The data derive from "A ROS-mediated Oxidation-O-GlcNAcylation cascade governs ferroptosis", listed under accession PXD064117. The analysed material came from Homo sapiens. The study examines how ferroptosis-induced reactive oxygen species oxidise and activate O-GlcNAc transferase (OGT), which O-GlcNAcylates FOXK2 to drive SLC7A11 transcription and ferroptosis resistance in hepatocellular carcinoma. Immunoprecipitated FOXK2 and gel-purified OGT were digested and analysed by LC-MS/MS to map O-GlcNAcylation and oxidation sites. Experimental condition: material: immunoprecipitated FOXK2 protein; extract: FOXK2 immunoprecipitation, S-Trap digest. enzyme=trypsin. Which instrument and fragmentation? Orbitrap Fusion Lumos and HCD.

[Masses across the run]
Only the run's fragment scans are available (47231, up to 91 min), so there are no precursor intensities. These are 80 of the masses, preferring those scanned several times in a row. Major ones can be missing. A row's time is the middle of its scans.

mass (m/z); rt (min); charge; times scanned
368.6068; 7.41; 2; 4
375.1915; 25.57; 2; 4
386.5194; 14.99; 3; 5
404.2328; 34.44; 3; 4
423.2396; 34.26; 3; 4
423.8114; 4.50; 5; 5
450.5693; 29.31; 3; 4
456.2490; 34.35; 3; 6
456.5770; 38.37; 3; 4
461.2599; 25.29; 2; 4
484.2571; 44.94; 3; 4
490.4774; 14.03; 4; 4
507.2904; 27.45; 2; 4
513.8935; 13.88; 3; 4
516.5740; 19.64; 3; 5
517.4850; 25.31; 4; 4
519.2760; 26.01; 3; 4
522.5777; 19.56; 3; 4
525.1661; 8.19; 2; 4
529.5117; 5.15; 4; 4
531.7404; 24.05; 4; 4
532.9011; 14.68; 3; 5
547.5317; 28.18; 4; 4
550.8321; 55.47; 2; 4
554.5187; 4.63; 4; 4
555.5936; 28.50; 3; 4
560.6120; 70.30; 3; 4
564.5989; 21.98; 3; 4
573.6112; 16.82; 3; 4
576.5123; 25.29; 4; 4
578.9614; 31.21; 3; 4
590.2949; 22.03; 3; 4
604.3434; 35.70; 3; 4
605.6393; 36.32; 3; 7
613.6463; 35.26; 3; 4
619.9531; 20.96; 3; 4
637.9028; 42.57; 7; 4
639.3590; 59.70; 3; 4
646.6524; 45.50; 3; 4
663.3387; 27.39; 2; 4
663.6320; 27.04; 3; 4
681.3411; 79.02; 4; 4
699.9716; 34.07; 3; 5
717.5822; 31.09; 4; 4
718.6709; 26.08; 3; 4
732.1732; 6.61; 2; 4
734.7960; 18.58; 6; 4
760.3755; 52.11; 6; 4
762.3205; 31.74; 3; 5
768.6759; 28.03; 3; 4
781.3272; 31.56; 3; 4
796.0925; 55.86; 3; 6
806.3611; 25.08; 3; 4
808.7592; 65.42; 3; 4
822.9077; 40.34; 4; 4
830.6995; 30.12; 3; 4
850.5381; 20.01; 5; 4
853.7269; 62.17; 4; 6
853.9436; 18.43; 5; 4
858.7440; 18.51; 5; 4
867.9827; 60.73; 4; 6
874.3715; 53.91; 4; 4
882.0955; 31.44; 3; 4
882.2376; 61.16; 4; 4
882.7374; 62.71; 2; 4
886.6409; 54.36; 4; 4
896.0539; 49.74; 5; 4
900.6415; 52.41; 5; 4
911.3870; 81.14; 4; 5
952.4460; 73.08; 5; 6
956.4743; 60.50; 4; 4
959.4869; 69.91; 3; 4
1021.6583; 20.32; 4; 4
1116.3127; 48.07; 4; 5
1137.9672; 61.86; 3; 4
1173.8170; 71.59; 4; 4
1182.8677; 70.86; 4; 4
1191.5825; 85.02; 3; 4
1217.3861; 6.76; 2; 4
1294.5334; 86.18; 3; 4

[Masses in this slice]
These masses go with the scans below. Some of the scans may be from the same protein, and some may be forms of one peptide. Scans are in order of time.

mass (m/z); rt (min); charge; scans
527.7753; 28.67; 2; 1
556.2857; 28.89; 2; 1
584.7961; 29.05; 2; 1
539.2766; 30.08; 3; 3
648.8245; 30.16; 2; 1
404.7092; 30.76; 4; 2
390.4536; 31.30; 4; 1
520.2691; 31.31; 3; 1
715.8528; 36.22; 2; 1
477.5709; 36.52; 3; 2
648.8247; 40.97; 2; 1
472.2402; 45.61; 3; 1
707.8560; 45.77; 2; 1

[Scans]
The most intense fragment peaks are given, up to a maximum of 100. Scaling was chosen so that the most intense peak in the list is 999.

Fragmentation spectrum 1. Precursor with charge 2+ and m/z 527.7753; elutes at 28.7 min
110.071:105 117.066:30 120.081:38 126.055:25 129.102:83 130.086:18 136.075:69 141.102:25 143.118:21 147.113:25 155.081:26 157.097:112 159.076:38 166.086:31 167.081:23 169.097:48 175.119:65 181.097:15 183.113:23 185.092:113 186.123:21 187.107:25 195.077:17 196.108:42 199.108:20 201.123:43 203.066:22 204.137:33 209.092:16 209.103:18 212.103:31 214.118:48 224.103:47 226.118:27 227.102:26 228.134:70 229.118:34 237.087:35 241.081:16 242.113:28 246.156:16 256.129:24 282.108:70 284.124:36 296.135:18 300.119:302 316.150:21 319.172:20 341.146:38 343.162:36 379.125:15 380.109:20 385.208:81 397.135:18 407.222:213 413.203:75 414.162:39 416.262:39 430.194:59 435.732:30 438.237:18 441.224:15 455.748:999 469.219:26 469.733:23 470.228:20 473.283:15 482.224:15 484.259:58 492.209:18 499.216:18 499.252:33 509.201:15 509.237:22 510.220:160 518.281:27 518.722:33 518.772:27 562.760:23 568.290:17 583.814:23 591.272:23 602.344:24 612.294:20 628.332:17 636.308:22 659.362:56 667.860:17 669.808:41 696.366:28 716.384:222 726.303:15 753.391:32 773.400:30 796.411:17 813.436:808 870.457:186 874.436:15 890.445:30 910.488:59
Assigned peaks:
y1	175.119
y2	246.156
y4	416.262
y5	602.344
y6	659.362
y7	716.384
y8	813.436
y8^2	407.222
y9	910.488
y9^2	455.748
b3	242.113
y8-17	796.411
b3-18	224.103
a2	117.066
a3	214.118
prec-18^2	518.772
int(PG)	155.081
int(SP-28)	157.097
int(SP-18)	167.081
int(SP)	185.092
int(PGG)	212.103
int(PGGWA)	469.219
int(PGGWAV)	568.290
Candidates, best first: {"GSPPGGWAVAR": "confident"}
Source protein: Forkhead box protein K2 (FOXK2, Q01167)

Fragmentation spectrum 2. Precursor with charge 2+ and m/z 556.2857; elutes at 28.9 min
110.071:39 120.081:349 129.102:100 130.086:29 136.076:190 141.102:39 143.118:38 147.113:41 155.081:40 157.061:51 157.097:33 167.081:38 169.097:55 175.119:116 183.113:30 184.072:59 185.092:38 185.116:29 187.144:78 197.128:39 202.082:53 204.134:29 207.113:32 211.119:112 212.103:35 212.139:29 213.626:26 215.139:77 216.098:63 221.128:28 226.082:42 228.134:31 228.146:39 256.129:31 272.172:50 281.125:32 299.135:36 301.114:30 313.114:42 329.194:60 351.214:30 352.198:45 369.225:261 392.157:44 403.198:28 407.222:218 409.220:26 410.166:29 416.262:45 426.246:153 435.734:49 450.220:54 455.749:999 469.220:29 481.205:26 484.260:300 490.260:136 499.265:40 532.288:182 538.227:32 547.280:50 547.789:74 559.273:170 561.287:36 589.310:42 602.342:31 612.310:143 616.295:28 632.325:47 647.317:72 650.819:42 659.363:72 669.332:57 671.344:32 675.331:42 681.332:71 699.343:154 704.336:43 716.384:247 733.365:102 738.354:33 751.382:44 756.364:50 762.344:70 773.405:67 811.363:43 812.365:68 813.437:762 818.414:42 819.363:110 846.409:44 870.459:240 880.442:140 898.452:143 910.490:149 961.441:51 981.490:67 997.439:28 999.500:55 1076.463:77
Against scan 1, the neutral mass is about 57.02 Da heavier. Shared peaks include that scan's y4, y5, y6, y7, y8, y8^2, y9 and y9^2. Shifted by that mass: that scan's b3 to 299.135 (b4 here).
Assigned peaks:
y1	175.119
y4	416.262
y5	602.342
y6	659.363
y7	716.384
y8	813.437
y8^2	407.222
y9	910.490
y9^2	455.749
y10^2	499.265
b3	202.082
b4	299.135
y2-18	228.146
y10-18^2	490.260
b3-18	184.072
b4-18	281.125
prec-18^2	547.280
int(PGG)	212.103
int(PGGWA)	469.220
Candidates, best first: {"GGSPPGGWAVAR": "confident"}
Source protein: Forkhead box protein K2 (FOXK2, Q01167)

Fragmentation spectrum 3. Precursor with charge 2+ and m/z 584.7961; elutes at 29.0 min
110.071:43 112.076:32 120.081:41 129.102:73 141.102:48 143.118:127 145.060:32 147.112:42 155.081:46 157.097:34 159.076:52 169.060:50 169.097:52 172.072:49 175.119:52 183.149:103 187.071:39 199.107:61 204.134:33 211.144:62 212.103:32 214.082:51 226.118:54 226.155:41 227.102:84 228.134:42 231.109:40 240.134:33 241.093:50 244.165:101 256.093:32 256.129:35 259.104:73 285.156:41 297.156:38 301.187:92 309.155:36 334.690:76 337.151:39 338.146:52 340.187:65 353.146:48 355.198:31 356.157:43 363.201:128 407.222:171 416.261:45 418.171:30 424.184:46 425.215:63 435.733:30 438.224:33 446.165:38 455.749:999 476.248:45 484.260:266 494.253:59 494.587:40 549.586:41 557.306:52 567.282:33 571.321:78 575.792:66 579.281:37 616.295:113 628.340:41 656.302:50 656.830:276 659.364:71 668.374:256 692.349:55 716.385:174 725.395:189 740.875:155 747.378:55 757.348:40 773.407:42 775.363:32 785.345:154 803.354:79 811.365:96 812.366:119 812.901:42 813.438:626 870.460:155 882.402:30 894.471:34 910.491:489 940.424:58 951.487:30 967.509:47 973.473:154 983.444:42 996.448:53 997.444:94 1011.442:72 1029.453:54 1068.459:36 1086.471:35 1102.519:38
Relative to scan 2, the neutral mass is about 57.02 Da heavier. Shared peaks include scan 2's y1, y4, y6, y7, y8, y8^2, y9 and y9^2. Shifted by that mass: that scan's b3 to 259.104 (b4 here), b4 to 356.157 (b5 here).
Assigned peaks:
y1	175.119
y4	416.261
y6	659.364
y7	716.385
y8	813.438
y8^2	407.222
y9	910.491
y9^2	455.749
b3	172.072
b4	259.104
b5	356.157
b4-18	241.093
b5-18	338.146
a4	231.109
prec-18^2	575.792
int(PGG)	212.103
int(PPGG)	309.155
Candidates, best first: {"GGGSPPGGWAVAR": "confident"}
Source protein: Forkhead box protein K2 (FOXK2, Q01167)

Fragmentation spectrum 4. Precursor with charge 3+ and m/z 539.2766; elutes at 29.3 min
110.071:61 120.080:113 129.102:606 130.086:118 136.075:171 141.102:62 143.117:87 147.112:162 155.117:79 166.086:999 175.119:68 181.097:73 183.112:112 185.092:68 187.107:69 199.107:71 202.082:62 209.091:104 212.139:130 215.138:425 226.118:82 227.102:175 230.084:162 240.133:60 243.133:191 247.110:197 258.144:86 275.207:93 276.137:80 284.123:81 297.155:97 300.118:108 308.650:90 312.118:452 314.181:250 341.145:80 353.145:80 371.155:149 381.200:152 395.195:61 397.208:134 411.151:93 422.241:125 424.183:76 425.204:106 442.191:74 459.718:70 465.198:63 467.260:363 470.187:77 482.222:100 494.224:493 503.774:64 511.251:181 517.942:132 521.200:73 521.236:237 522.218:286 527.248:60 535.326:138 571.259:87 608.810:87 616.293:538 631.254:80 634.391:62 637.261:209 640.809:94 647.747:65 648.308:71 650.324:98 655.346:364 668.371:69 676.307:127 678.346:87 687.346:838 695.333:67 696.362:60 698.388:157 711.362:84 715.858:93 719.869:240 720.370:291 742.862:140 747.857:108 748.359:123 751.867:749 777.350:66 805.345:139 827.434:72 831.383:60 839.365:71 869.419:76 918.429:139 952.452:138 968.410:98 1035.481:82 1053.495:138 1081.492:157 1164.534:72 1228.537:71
Assigned peaks:
y1	147.112
y2	275.207
y3	422.241
y4	535.326
y5	698.388
y6	827.434
y10^2	687.346
y11^2	751.867
b2	243.133
b6^2	395.195
b7	918.429
b7^2	459.718
b8	1081.492
y1-18	129.102
y1-17	130.086
y5-64	634.391
y9-17^2	650.324
y10-64^2	655.346
y10-18^2	678.346
y11-64^2	719.869
y11-18^2	742.862
a2	215.138
a8	1053.495
prec-64^3	517.942
F immonium	120.080
Y immonium	136.075
y11-64^2+i	720.370
Candidates, best first: {"LEGRE(cam)FEYLM(ox)KK": "likely"}
Source protein: Forkhead box protein K2 (FOXK2, Q01167), if the peptide is right

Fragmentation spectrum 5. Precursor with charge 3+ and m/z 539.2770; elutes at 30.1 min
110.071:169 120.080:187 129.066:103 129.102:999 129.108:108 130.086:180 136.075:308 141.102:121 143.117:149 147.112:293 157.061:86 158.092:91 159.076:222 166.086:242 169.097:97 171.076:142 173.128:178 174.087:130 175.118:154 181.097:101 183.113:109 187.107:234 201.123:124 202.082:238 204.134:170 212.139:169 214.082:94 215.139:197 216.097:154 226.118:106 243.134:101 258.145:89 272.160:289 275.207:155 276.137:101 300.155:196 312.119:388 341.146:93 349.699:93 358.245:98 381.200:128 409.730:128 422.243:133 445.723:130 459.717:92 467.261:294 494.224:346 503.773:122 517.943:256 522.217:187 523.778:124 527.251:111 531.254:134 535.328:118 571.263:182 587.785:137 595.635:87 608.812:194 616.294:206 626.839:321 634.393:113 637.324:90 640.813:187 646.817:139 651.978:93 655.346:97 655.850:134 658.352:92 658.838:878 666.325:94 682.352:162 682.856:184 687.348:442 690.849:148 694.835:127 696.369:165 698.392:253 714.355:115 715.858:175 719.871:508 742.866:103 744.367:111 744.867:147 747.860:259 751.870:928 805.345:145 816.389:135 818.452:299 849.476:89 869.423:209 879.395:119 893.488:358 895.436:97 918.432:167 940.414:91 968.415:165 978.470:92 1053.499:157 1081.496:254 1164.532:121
Assigned peaks:
y1	147.112
y2	275.207
y3	422.243
y4	535.328
y5	698.392
y5^2	349.699
y9^2	658.838
y10^2	687.348
y11^2	751.870
b2	243.134
b3	300.155
b7	918.432
b7^2	459.717
b8	1081.496
y1-18	129.102
y1-17	130.086
y3-64	358.245
y5-64	634.393
y9-64^2	626.839
y10-64^2	655.346
y11-64^2	719.871
y11-18^2	742.866
b6-18	714.355
a2	215.139
a3	272.160
a8	1053.499
prec-64^3	517.943
F immonium	120.080
Y immonium	136.075
y10-64^2+i	655.850
Candidates, best first: {"LEGREFE(cam)YLM(ox)KK": "possible", "LEGRE(cam)FEYLM(ox)KK": "unlikely", "LE(cam)GREFEYLM(ox)KK": "unlikely"}
Too few site-determining ions to place the modification firmly.
Source protein: Forkhead box protein K2 (FOXK2, Q01167), if the peptide is right

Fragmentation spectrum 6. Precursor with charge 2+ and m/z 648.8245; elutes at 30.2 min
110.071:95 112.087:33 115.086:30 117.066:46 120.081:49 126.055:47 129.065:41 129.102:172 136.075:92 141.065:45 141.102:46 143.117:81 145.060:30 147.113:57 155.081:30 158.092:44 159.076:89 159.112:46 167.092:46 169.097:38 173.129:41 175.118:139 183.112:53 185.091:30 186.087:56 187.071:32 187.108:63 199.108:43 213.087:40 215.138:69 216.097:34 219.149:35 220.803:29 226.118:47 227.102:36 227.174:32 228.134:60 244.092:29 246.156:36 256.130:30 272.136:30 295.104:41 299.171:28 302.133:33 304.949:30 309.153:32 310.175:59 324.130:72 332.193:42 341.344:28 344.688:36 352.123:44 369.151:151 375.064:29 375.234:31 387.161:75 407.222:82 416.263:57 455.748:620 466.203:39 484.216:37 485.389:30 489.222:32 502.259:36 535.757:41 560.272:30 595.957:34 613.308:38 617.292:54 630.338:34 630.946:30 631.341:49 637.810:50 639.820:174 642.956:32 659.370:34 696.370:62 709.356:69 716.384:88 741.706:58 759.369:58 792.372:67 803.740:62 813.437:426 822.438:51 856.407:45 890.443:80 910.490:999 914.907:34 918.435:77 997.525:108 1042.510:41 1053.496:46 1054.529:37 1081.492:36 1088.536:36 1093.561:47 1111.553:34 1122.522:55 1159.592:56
Against scan 3, this peptide measures about 128.06 Da heavier. Recurring here: that scan's y1, y4, y6, y7, y8, y8^2, y9 and y9^2. Shifted by that mass: scan 3's b4 to 387.161 (b6 here), b5 to 484.216 (b7 here).
Assigned peaks:
y1	175.118
y2	246.156
y4	416.263
y6	659.370
y7	716.384
y8	813.437
y8^2	407.222
y9	910.490
y9^2	455.748
y10	997.525
y11	1054.529
y12	1111.553
y14^2	613.308
b2	129.065
b3	186.087
b6	387.161
b7	484.216
b14	1122.522
y12-18	1093.561
b6-18	369.151
b7-18	466.203
a3	158.092
prec-18^2	639.820
int(GS-28)	117.066
int(GS)	145.060
int(PG)	155.081
int(SP)	185.091
int(PPGG)	309.153
R-17 immonium	112.087
Candidates, best first: {"AGGGGSPPGGWAVAR": "confident"}
Source protein: Forkhead box protein K2 (FOXK2, Q01167)

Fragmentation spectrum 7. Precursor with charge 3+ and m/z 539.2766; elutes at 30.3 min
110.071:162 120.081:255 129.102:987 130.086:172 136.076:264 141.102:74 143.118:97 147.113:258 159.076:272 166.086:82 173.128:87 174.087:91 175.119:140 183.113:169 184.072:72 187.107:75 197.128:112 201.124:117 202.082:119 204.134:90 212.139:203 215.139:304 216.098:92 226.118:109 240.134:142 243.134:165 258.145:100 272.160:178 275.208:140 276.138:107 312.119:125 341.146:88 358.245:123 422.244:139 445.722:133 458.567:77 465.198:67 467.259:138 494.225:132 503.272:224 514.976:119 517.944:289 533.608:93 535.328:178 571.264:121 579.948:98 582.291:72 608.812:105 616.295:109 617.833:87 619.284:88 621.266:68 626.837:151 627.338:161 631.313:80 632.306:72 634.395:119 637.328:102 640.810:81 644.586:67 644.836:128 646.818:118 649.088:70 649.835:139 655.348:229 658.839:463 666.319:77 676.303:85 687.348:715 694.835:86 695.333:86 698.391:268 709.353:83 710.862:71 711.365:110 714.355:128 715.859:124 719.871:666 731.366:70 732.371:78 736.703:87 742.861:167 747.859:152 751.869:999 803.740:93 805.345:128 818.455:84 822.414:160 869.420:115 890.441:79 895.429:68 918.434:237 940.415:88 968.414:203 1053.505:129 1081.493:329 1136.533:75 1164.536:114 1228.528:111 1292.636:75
Assigned peaks:
y1	147.113
y2	275.208
y3	422.244
y4	535.328
y5	698.391
y9^2	658.839
y10^2	687.348
y10^3	458.567
y11^2	751.869
b2	243.134
b6	732.371
b7	918.434
b8	1081.493
y1-18	129.102
y1-17	130.086
y3-64	358.245
y5-64	634.395
y9-64^2	626.837
y9-18^2	649.835
y10-64^2	655.348
y11-64^2	719.871
y11-18^2	742.861
b6-18	714.355
a2	215.139
a3	272.160
a7	890.441
a8	1053.505
prec-64^3	517.944
int(REFE(cam))	619.284
F immonium	120.081
Y immonium	136.076
y9-64^2+i	627.338
Candidates, best first: {"LEGREFE(cam)YLM(ox)KK": "likely"}
Source protein: Forkhead box protein K2 (FOXK2, Q01167), if the peptide is right

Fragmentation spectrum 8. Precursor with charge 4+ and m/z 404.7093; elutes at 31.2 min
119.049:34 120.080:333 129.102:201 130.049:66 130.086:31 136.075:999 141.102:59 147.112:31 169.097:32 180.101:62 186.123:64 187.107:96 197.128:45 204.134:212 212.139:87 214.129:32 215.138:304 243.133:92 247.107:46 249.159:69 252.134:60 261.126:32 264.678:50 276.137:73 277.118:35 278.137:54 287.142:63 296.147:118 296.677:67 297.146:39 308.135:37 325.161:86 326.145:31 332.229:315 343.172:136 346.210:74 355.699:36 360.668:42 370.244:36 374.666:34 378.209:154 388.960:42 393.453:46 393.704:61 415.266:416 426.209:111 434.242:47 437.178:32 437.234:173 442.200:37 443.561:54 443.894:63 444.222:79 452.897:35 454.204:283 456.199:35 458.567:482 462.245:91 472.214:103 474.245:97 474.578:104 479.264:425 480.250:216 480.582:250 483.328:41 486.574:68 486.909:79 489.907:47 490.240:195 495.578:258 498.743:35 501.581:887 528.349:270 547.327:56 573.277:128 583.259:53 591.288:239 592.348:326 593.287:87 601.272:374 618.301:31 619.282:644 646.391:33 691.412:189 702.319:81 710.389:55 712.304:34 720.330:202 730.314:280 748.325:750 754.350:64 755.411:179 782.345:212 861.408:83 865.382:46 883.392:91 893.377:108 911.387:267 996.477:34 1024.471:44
Assigned peaks:
y1	147.112
y2	332.229
y3	479.264
y4	592.348
y4^2	296.677
y5	755.411
y5^2	378.209
y10^3	458.567
y11^3	501.581
b2	243.133
b7	861.408
b8	1024.471
y1-18	129.102
y1-17	130.086
y3-64	415.266
y4-64	528.349
y4-64^2	264.678
y5-64	691.412
y5-64^2	346.210
a2	215.138
a8	996.477
int(EGR-18)	325.161
int(EGR)	343.172
int(EGRE)	472.214
int(GREF)	490.240
F immonium	120.080
Y immonium	136.075
Candidates, best first: {"LEGREFEYLM(ox)K(cam)K": "possible", "LEGREFEYLM(ox)KK(cam)": "unlikely"}
Too few site-determining ions to place the modification firmly.
Source protein: Forkhead box protein K2 (FOXK2, Q01167), if the peptide is right

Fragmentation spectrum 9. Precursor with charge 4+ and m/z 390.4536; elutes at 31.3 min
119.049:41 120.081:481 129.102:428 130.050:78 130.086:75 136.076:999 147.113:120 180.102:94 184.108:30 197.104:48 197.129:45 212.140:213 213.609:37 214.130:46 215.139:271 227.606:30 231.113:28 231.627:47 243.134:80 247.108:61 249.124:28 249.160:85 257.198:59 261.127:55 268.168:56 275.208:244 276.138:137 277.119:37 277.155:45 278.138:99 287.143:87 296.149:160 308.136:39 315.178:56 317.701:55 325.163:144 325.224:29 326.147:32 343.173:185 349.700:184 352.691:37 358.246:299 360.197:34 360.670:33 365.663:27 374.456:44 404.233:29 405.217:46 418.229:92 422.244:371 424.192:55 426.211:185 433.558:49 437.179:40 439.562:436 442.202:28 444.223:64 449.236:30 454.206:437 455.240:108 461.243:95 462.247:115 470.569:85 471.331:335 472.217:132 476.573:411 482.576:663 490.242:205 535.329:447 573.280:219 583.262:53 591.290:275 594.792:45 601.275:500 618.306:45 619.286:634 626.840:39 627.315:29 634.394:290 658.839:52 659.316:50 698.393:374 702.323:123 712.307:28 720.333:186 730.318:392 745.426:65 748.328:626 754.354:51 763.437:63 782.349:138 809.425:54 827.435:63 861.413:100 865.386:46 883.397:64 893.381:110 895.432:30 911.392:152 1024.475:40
Assigned peaks:
y1	147.113
y2	275.208
y3	422.244
y4	535.329
y4^2	268.168
y5	698.393
y5^2	349.700
y6	827.435
y10^2	658.839
y10^3	439.562
y11^3	482.576
b2	243.134
b7	861.413
b8	1024.475
y1-18	129.102
y1-17	130.086
y2-18	257.198
y3-64	358.246
y3-18	404.233
y3-17	405.217
y4-64	471.331
y5-64	634.394
y5-64^2	317.701
y6-64	763.437
y6-18	809.425
y10-64^2	626.840
a2	215.139
prec-64^4	374.456
int(EGR-18)	325.163
int(EGR)	343.173
int(YLM(ox))	424.192
int(EGRE)	472.217
int(GREF)	490.242
F immonium	120.081
Y immonium	136.076
Candidates, best first: {"LEGREFEYLM(ox)KK": "confident"}
Source protein: Forkhead box protein K2 (FOXK2, Q01167)

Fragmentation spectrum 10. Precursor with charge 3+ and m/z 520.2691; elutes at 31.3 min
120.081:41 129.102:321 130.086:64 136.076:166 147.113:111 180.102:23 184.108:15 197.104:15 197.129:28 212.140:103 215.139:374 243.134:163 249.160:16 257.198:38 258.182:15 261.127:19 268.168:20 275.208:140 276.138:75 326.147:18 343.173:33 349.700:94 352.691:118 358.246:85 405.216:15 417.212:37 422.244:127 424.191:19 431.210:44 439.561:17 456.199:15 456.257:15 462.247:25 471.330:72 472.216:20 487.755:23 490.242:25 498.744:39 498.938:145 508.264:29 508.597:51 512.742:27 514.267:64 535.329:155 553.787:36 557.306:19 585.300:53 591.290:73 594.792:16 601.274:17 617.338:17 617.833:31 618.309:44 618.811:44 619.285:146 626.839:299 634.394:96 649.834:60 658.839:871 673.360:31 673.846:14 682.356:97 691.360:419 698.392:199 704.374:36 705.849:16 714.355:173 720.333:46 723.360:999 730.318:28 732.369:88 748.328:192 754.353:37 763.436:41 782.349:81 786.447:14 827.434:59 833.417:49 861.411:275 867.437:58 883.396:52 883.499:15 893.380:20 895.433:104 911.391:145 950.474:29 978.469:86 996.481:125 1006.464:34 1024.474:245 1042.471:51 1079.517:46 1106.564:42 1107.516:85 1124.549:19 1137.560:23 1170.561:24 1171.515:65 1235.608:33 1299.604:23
Same neutral mass as scan 9, in a different charge state and at about the same time. Shared peaks include scan 9's y3, y4, y4^2, y5, y5^2, y6, y10^2 and y10^3.
Assigned peaks:
y1	147.113
y2	275.208
y3	422.244
y4	535.329
y4^2	268.168
y5	698.392
y5^2	349.700
y6	827.434
y7^2	487.755
y10^2	658.839
y10^3	439.561
y11^2	723.360
b2	243.134
b4	456.257
b5	585.300
b6	732.369
b7	861.411
b7^2	431.210
b8	1024.474
b8^2	512.742
b9	1137.560
y1-18	129.102
y1-17	130.086
y2-18	257.198
y2-17	258.182
y3-64	358.246
y3-17	405.216
y4-64	471.330
y5-64	634.394
y6-64	763.436
y10-64^2	626.839
y10-18^2	649.834
y11-64^2	691.360
b6-18	714.355
b8-18	1006.464
a2	215.139
a5	557.306
a6	704.374
a7	833.417
a8	996.481
prec-64^3	498.938
prec-18^3	514.267
int(LM(ox))	261.127
int(M(ox)K)	276.138
int(EGR)	343.173
int(YLM(ox))	424.191
int(EGRE)	472.216
int(GREF)	490.242
F immonium	120.081
Y immonium	136.076
Candidates, best first: {"LEGREFEYLM(ox)KK": "confident"}
Source protein: Forkhead box protein K2 (FOXK2, Q01167)

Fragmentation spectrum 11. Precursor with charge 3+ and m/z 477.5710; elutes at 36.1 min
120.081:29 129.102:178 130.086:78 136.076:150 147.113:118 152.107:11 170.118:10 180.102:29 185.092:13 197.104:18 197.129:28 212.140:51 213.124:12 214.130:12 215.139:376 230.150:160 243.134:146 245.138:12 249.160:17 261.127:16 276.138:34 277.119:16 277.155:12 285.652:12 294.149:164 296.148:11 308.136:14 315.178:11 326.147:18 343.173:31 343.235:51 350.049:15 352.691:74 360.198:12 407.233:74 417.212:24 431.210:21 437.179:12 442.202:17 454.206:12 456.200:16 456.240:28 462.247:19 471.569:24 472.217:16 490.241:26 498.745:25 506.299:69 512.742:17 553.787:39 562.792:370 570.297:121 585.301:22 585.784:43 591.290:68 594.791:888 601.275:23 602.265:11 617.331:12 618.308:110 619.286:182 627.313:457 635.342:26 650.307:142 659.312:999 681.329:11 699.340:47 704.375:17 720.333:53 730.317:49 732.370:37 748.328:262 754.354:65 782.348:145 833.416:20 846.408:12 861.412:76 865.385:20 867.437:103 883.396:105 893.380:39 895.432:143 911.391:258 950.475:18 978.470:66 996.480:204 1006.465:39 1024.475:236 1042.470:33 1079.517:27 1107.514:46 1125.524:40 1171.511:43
Against scan 9, this peptide measures about 128.09 Da lighter. Recurring here: scan 9's b2, b7, b8 and y1. Shifted by that mass, divided by the ion's charge: that scan's y3 to 294.149 (y2 here), y4 to 407.233 (y3 here), y5 to 570.297 (y4 here), y5^2 to 285.652 (y4^2 here), y6 to 699.340 (y5 here).
Assigned peaks:
y1	147.113
y2	294.149
y3	407.233
y4	570.297
y4^2	285.652
y5	699.340
y6	846.408
y9^2	594.791
y10^2	659.312
b2	243.134
b5	585.301
b6	732.370
b7	861.412
b7^2	431.210
b8	1024.475
b8^2	512.742
y1-18	129.102
y1-17	130.086
y2-64	230.150
y2-18	276.138
y2-17	277.119
y3-64	343.235
y4-64	506.299
y5-64	635.342
y5-18	681.329
y9-64^2	562.792
y9-18^2	585.784
y10-64^2	627.313
y10-18^2	650.307
b8-18	1006.465
a2	215.139
a6	704.375
a7	833.416
a8	996.480
prec-64^3	456.240
prec-18^3	471.569
int(GR)	214.130
int(YL-28)	249.160
int(LM(ox))	261.127
int(YL)	277.155
int(EGR)	343.173
int(EGRE)	472.217
int(GREF)	490.241
F immonium	120.081
Y immonium	136.076
Candidates, best first: {"LEGREFEYLM(ox)K": "confident"}
Source protein: Forkhead box protein K2 (FOXK2, Q01167)

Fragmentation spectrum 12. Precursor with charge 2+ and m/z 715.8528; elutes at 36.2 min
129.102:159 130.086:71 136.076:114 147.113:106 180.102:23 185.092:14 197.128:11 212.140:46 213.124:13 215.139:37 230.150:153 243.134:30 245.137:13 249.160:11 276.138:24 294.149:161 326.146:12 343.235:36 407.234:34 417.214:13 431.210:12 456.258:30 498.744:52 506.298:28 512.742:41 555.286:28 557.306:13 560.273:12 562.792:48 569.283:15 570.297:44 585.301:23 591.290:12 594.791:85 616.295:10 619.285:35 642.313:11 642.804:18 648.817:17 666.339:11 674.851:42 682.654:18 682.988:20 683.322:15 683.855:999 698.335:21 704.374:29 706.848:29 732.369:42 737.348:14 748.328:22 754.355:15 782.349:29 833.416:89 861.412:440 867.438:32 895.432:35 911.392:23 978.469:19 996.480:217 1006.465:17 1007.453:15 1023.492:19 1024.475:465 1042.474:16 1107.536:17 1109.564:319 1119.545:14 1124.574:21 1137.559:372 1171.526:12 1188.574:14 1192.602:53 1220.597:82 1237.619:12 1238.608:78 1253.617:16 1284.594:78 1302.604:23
Same neutral mass as scan 11, at another charge and at about the same time. The peaks in common include that scan's b7^2, b8, b8^2, y1, y2, y3, y4 and y9^2.
Assigned peaks:
y1	147.113
y2	294.149
y3	407.234
y4	570.297
y9	1188.574
y9^2	594.791
b2	243.134
b4	456.258
b5	585.301
b6	732.369
b7	861.412
b7^2	431.210
b8	1024.475
b8^2	512.742
b9	1137.559
b9^2	569.283
b10	1284.594
b10^2	642.804
y1-18	129.102
y1-17	130.086
y2-64	230.150
y2-18	276.138
y3-64	343.235
y4-64	506.298
y9-64	1124.574
y9-64^2	562.792
y10-64	1253.617
b8-18	1006.465
b8-17	1007.453
b9-18	1119.545
b9-18^2	560.273
b10-64	1220.597
a2	215.139
a5	557.306
a6	704.374
a7	833.416
a8	996.480
a9	1109.564
prec-64^2	683.855
prec-18^2	706.848
Y immonium	136.076
Candidates, best first: {"LEGREFEYLM(ox)K": "confident"}
Source protein: Forkhead box protein K2 (FOXK2, Q01167)

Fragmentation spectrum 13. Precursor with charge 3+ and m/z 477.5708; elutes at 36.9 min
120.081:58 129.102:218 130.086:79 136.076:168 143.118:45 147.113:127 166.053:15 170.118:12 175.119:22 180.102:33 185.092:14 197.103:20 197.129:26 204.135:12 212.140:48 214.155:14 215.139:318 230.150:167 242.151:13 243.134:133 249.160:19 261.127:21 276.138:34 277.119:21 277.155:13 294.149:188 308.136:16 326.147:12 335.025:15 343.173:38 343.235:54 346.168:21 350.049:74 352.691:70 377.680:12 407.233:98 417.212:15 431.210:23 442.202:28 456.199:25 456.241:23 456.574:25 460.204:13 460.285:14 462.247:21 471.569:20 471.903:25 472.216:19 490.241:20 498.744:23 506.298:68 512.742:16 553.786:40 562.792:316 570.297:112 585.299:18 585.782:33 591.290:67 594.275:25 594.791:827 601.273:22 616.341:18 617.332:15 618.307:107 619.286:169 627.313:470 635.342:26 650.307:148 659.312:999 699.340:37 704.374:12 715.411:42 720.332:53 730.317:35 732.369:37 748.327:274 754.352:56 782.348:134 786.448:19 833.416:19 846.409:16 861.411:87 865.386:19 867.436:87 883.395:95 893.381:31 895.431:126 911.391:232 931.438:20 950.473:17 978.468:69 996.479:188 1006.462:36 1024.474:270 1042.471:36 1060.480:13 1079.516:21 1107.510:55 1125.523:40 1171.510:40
Same neutral mass as scan 12, at another charge. Recurring here: scan 12's b7^2, b8, b8^2, y1, y2, y3, y4 and y9^2.
Assigned peaks:
y1	147.113
y2	294.149
y3	407.233
y4	570.297
y5	699.340
y6	846.409
y9^2	594.791
y10^2	659.312
b2	243.134
b5	585.299
b6	732.369
b7	861.411
b7^2	431.210
b8	1024.474
b8^2	512.742
y1-18	129.102
y1-17	130.086
y2-64	230.150
y2-18	276.138
y2-17	277.119
y3-64	343.235
y4-64	506.298
y5-64	635.342
y9-64^2	562.792
y9-18^2	585.782
y10-64^2	627.313
y10-18^2	650.307
b8-18	1006.462
a2	215.139
a6	704.374
a7	833.416
a8	996.479
prec-64^3	456.241
prec-18^3	471.569
int(YL-28)	249.160
int(LM(ox))	261.127
int(YL)	277.155
int(EGR)	343.173
int(EGRE)	472.216
int(GREF)	490.241
F immonium	120.081
Y immonium	136.076
prec-64^3+i	456.574
prec-18^3+i	471.903
Candidates, best first: {"LEGREFEYLM(ox)K": "confident"}
Source protein: Forkhead box protein K2 (FOXK2, Q01167)

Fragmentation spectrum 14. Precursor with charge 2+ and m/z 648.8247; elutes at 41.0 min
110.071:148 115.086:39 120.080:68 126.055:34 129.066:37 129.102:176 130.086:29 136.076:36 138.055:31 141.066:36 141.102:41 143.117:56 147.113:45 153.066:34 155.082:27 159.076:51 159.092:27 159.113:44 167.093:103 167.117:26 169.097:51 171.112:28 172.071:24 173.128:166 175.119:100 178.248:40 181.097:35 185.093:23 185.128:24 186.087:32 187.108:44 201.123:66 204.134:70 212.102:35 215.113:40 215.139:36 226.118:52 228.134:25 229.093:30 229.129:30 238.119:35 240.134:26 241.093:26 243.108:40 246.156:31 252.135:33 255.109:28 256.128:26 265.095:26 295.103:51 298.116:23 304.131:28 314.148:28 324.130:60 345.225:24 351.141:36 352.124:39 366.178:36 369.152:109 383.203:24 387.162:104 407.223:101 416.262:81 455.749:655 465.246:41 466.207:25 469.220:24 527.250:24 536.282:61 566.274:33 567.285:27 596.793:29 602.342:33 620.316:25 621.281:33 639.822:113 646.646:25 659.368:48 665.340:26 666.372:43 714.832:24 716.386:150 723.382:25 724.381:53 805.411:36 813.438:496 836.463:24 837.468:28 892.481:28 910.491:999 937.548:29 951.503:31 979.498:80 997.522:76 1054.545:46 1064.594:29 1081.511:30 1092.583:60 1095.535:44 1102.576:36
Same precursor as scan 6, but 11 min later. Shared peaks include that scan's y6, y7, y8, y8^2, y9, y9^2, y10 and y11.
Assigned peaks:
y1	175.119
y2	246.156
y3	345.225
y4	416.262
y5	602.342
y6	659.368
y7	716.386
y8	813.438
y8^2	407.223
y9	910.491
y9^2	455.749
y10	997.522
y11	1054.545
b2	129.066
b3	186.087
b4	243.108
b6	387.162
y2-17	229.129
b6-18	369.152
b7-18	466.207
a4	215.113
prec-18^2	639.822
int(AV-28)	143.117
int(PG)	155.082
int(AV)	171.112
int(GGG)	172.071
int(SP)	185.093
int(PGG)	212.102
int(GGGG)	229.093
int(PPG)	252.135
int(PGGWA)	469.220
int(PPGGWA)	566.274
W immonium	159.092
Candidates, best first: {"AGGGGSPPGGWAVAR": "confident"}
Source protein: Forkhead box protein K2 (FOXK2, Q01167)

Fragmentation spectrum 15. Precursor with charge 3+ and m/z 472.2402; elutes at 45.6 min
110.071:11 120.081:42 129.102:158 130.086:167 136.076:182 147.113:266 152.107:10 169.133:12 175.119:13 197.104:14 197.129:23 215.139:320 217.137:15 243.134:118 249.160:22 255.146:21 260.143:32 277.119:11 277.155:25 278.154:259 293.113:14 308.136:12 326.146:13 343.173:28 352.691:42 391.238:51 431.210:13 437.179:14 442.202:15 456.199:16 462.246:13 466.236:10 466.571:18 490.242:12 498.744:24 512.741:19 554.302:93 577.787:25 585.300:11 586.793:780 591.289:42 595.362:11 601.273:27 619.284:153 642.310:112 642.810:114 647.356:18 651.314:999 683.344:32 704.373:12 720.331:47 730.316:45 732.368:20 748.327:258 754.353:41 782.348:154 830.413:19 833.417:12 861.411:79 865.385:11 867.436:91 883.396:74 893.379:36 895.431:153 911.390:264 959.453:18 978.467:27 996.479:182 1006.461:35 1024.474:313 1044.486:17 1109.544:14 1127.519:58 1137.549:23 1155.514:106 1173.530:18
Compared with scan 13, this peptide measures about 15.99 Da lighter. The peaks in common include scan 13's b2, b5, b6, b7, b7^2, b8, b8^2 and y1. Shifted by that mass: that scan's y2 to 278.154, y3 to 391.238, y4 to 554.302, y5 to 683.344, y6 to 830.413.
Assigned peaks:
y1	147.113
y2	278.154
y3	391.238
y4	554.302
y5	683.344
y6	830.413
y7	959.453
y9^2	586.793
y10^2	651.314
b2	243.134
b5	585.300
b6	732.368
b7	861.411
b7^2	431.210
b8	1024.474
b8^2	512.741
b9	1137.549
y1-18	129.102
y1-17	130.086
y2-18	260.143
y9-18^2	577.787
y10-18^2	642.310
b8-18	1006.461
a2	215.139
a6	704.373
a7	833.417
a8	996.479
prec-18^3	466.236
int(YL-28)	249.160
int(EF)	277.119
int(YL)	277.155
int(EY)	293.113
int(EGR)	343.173
int(GREF)	490.242
F immonium	120.081
Y immonium	136.076
y10-18^2+i	642.810
Candidates, best first: {"LEGREFEYLMK": "confident"}
Source protein: Forkhead box protein K2 (FOXK2, Q01167)

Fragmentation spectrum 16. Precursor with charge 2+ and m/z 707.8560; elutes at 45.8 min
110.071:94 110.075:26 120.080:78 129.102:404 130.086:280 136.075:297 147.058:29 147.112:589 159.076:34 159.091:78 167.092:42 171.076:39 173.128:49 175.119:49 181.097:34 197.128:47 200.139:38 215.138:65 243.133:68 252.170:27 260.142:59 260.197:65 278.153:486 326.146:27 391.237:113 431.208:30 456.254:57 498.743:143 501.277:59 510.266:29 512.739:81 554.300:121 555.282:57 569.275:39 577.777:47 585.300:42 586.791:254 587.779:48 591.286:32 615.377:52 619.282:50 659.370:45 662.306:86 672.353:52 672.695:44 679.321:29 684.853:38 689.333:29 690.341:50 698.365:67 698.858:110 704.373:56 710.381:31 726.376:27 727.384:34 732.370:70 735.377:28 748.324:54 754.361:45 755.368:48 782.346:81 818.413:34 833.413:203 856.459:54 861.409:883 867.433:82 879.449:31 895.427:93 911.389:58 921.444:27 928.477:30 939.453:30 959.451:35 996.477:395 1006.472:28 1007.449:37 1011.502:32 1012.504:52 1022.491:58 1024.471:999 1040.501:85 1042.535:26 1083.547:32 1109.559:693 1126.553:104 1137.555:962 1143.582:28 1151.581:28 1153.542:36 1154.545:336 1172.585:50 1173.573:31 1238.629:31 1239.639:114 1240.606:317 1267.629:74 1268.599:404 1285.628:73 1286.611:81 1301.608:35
The same neutral mass as scan 15, at another charge and at about the same time. Recurring here: that scan's b8^2, b9, y1, y2, y3, y4, y7 and y9^2.
Assigned peaks:
y1	147.112
y2	278.153
y3	391.237
y4	554.300
y7	959.451
y9^2	586.791
y10	1301.608
b2	243.133
b4	456.254
b5	585.300
b6	732.370
b7	861.409
b7^2	431.208
b8	1024.471
b8^2	512.739
b9	1137.555
b9^2	569.275
b10	1268.599
y1-18	129.102
y1-17	130.086
y2-18	260.142
b8-17	1007.449
a2	215.138
a6	704.373
a7	833.413
a8	996.477
a9	1109.559
a10	1240.606
F immonium	120.080
Y immonium	136.075
Candidates, best first: {"LEGREFEYLMK": "confident"}
Source protein: Forkhead box protein K2 (FOXK2, Q01167)

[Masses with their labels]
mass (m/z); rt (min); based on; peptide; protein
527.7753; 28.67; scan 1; GSPPGGWAVAR; FOXK2
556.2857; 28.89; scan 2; GGSPPGGWAVAR; FOXK2
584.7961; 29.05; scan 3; GGGSPPGGWAVAR; FOXK2
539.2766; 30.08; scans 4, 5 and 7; LEGREFE(cam)YLM(ox)KK (uncertain); FOXK2, if the peptide is right
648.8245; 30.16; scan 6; AGGGGSPPGGWAVAR; FOXK2
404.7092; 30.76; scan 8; LEGREFEYLM(ox)K(cam)K (only a guess); FOXK2, if the peptide is right
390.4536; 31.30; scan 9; LEGREFEYLM(ox)KK; FOXK2
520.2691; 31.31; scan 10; LEGREFEYLM(ox)KK; FOXK2
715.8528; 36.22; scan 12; LEGREFEYLM(ox)K; FOXK2
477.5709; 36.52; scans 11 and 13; LEGREFEYLM(ox)K; FOXK2
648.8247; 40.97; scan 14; AGGGGSPPGGWAVAR; FOXK2
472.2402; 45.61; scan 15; LEGREFEYLMK; FOXK2
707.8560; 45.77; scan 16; LEGREFEYLMK; FOXK2

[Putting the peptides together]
- Scans 1, 2, 3, 6, 9, 10, 11, 12, 13, 14, 15 and 16: 6 peptides of Forkhead box protein K2 (FOXK2, Q01167). These scans cover residues 25-51 of its 660 residues. Scans 4, 5, 7 and 8 may belong here too.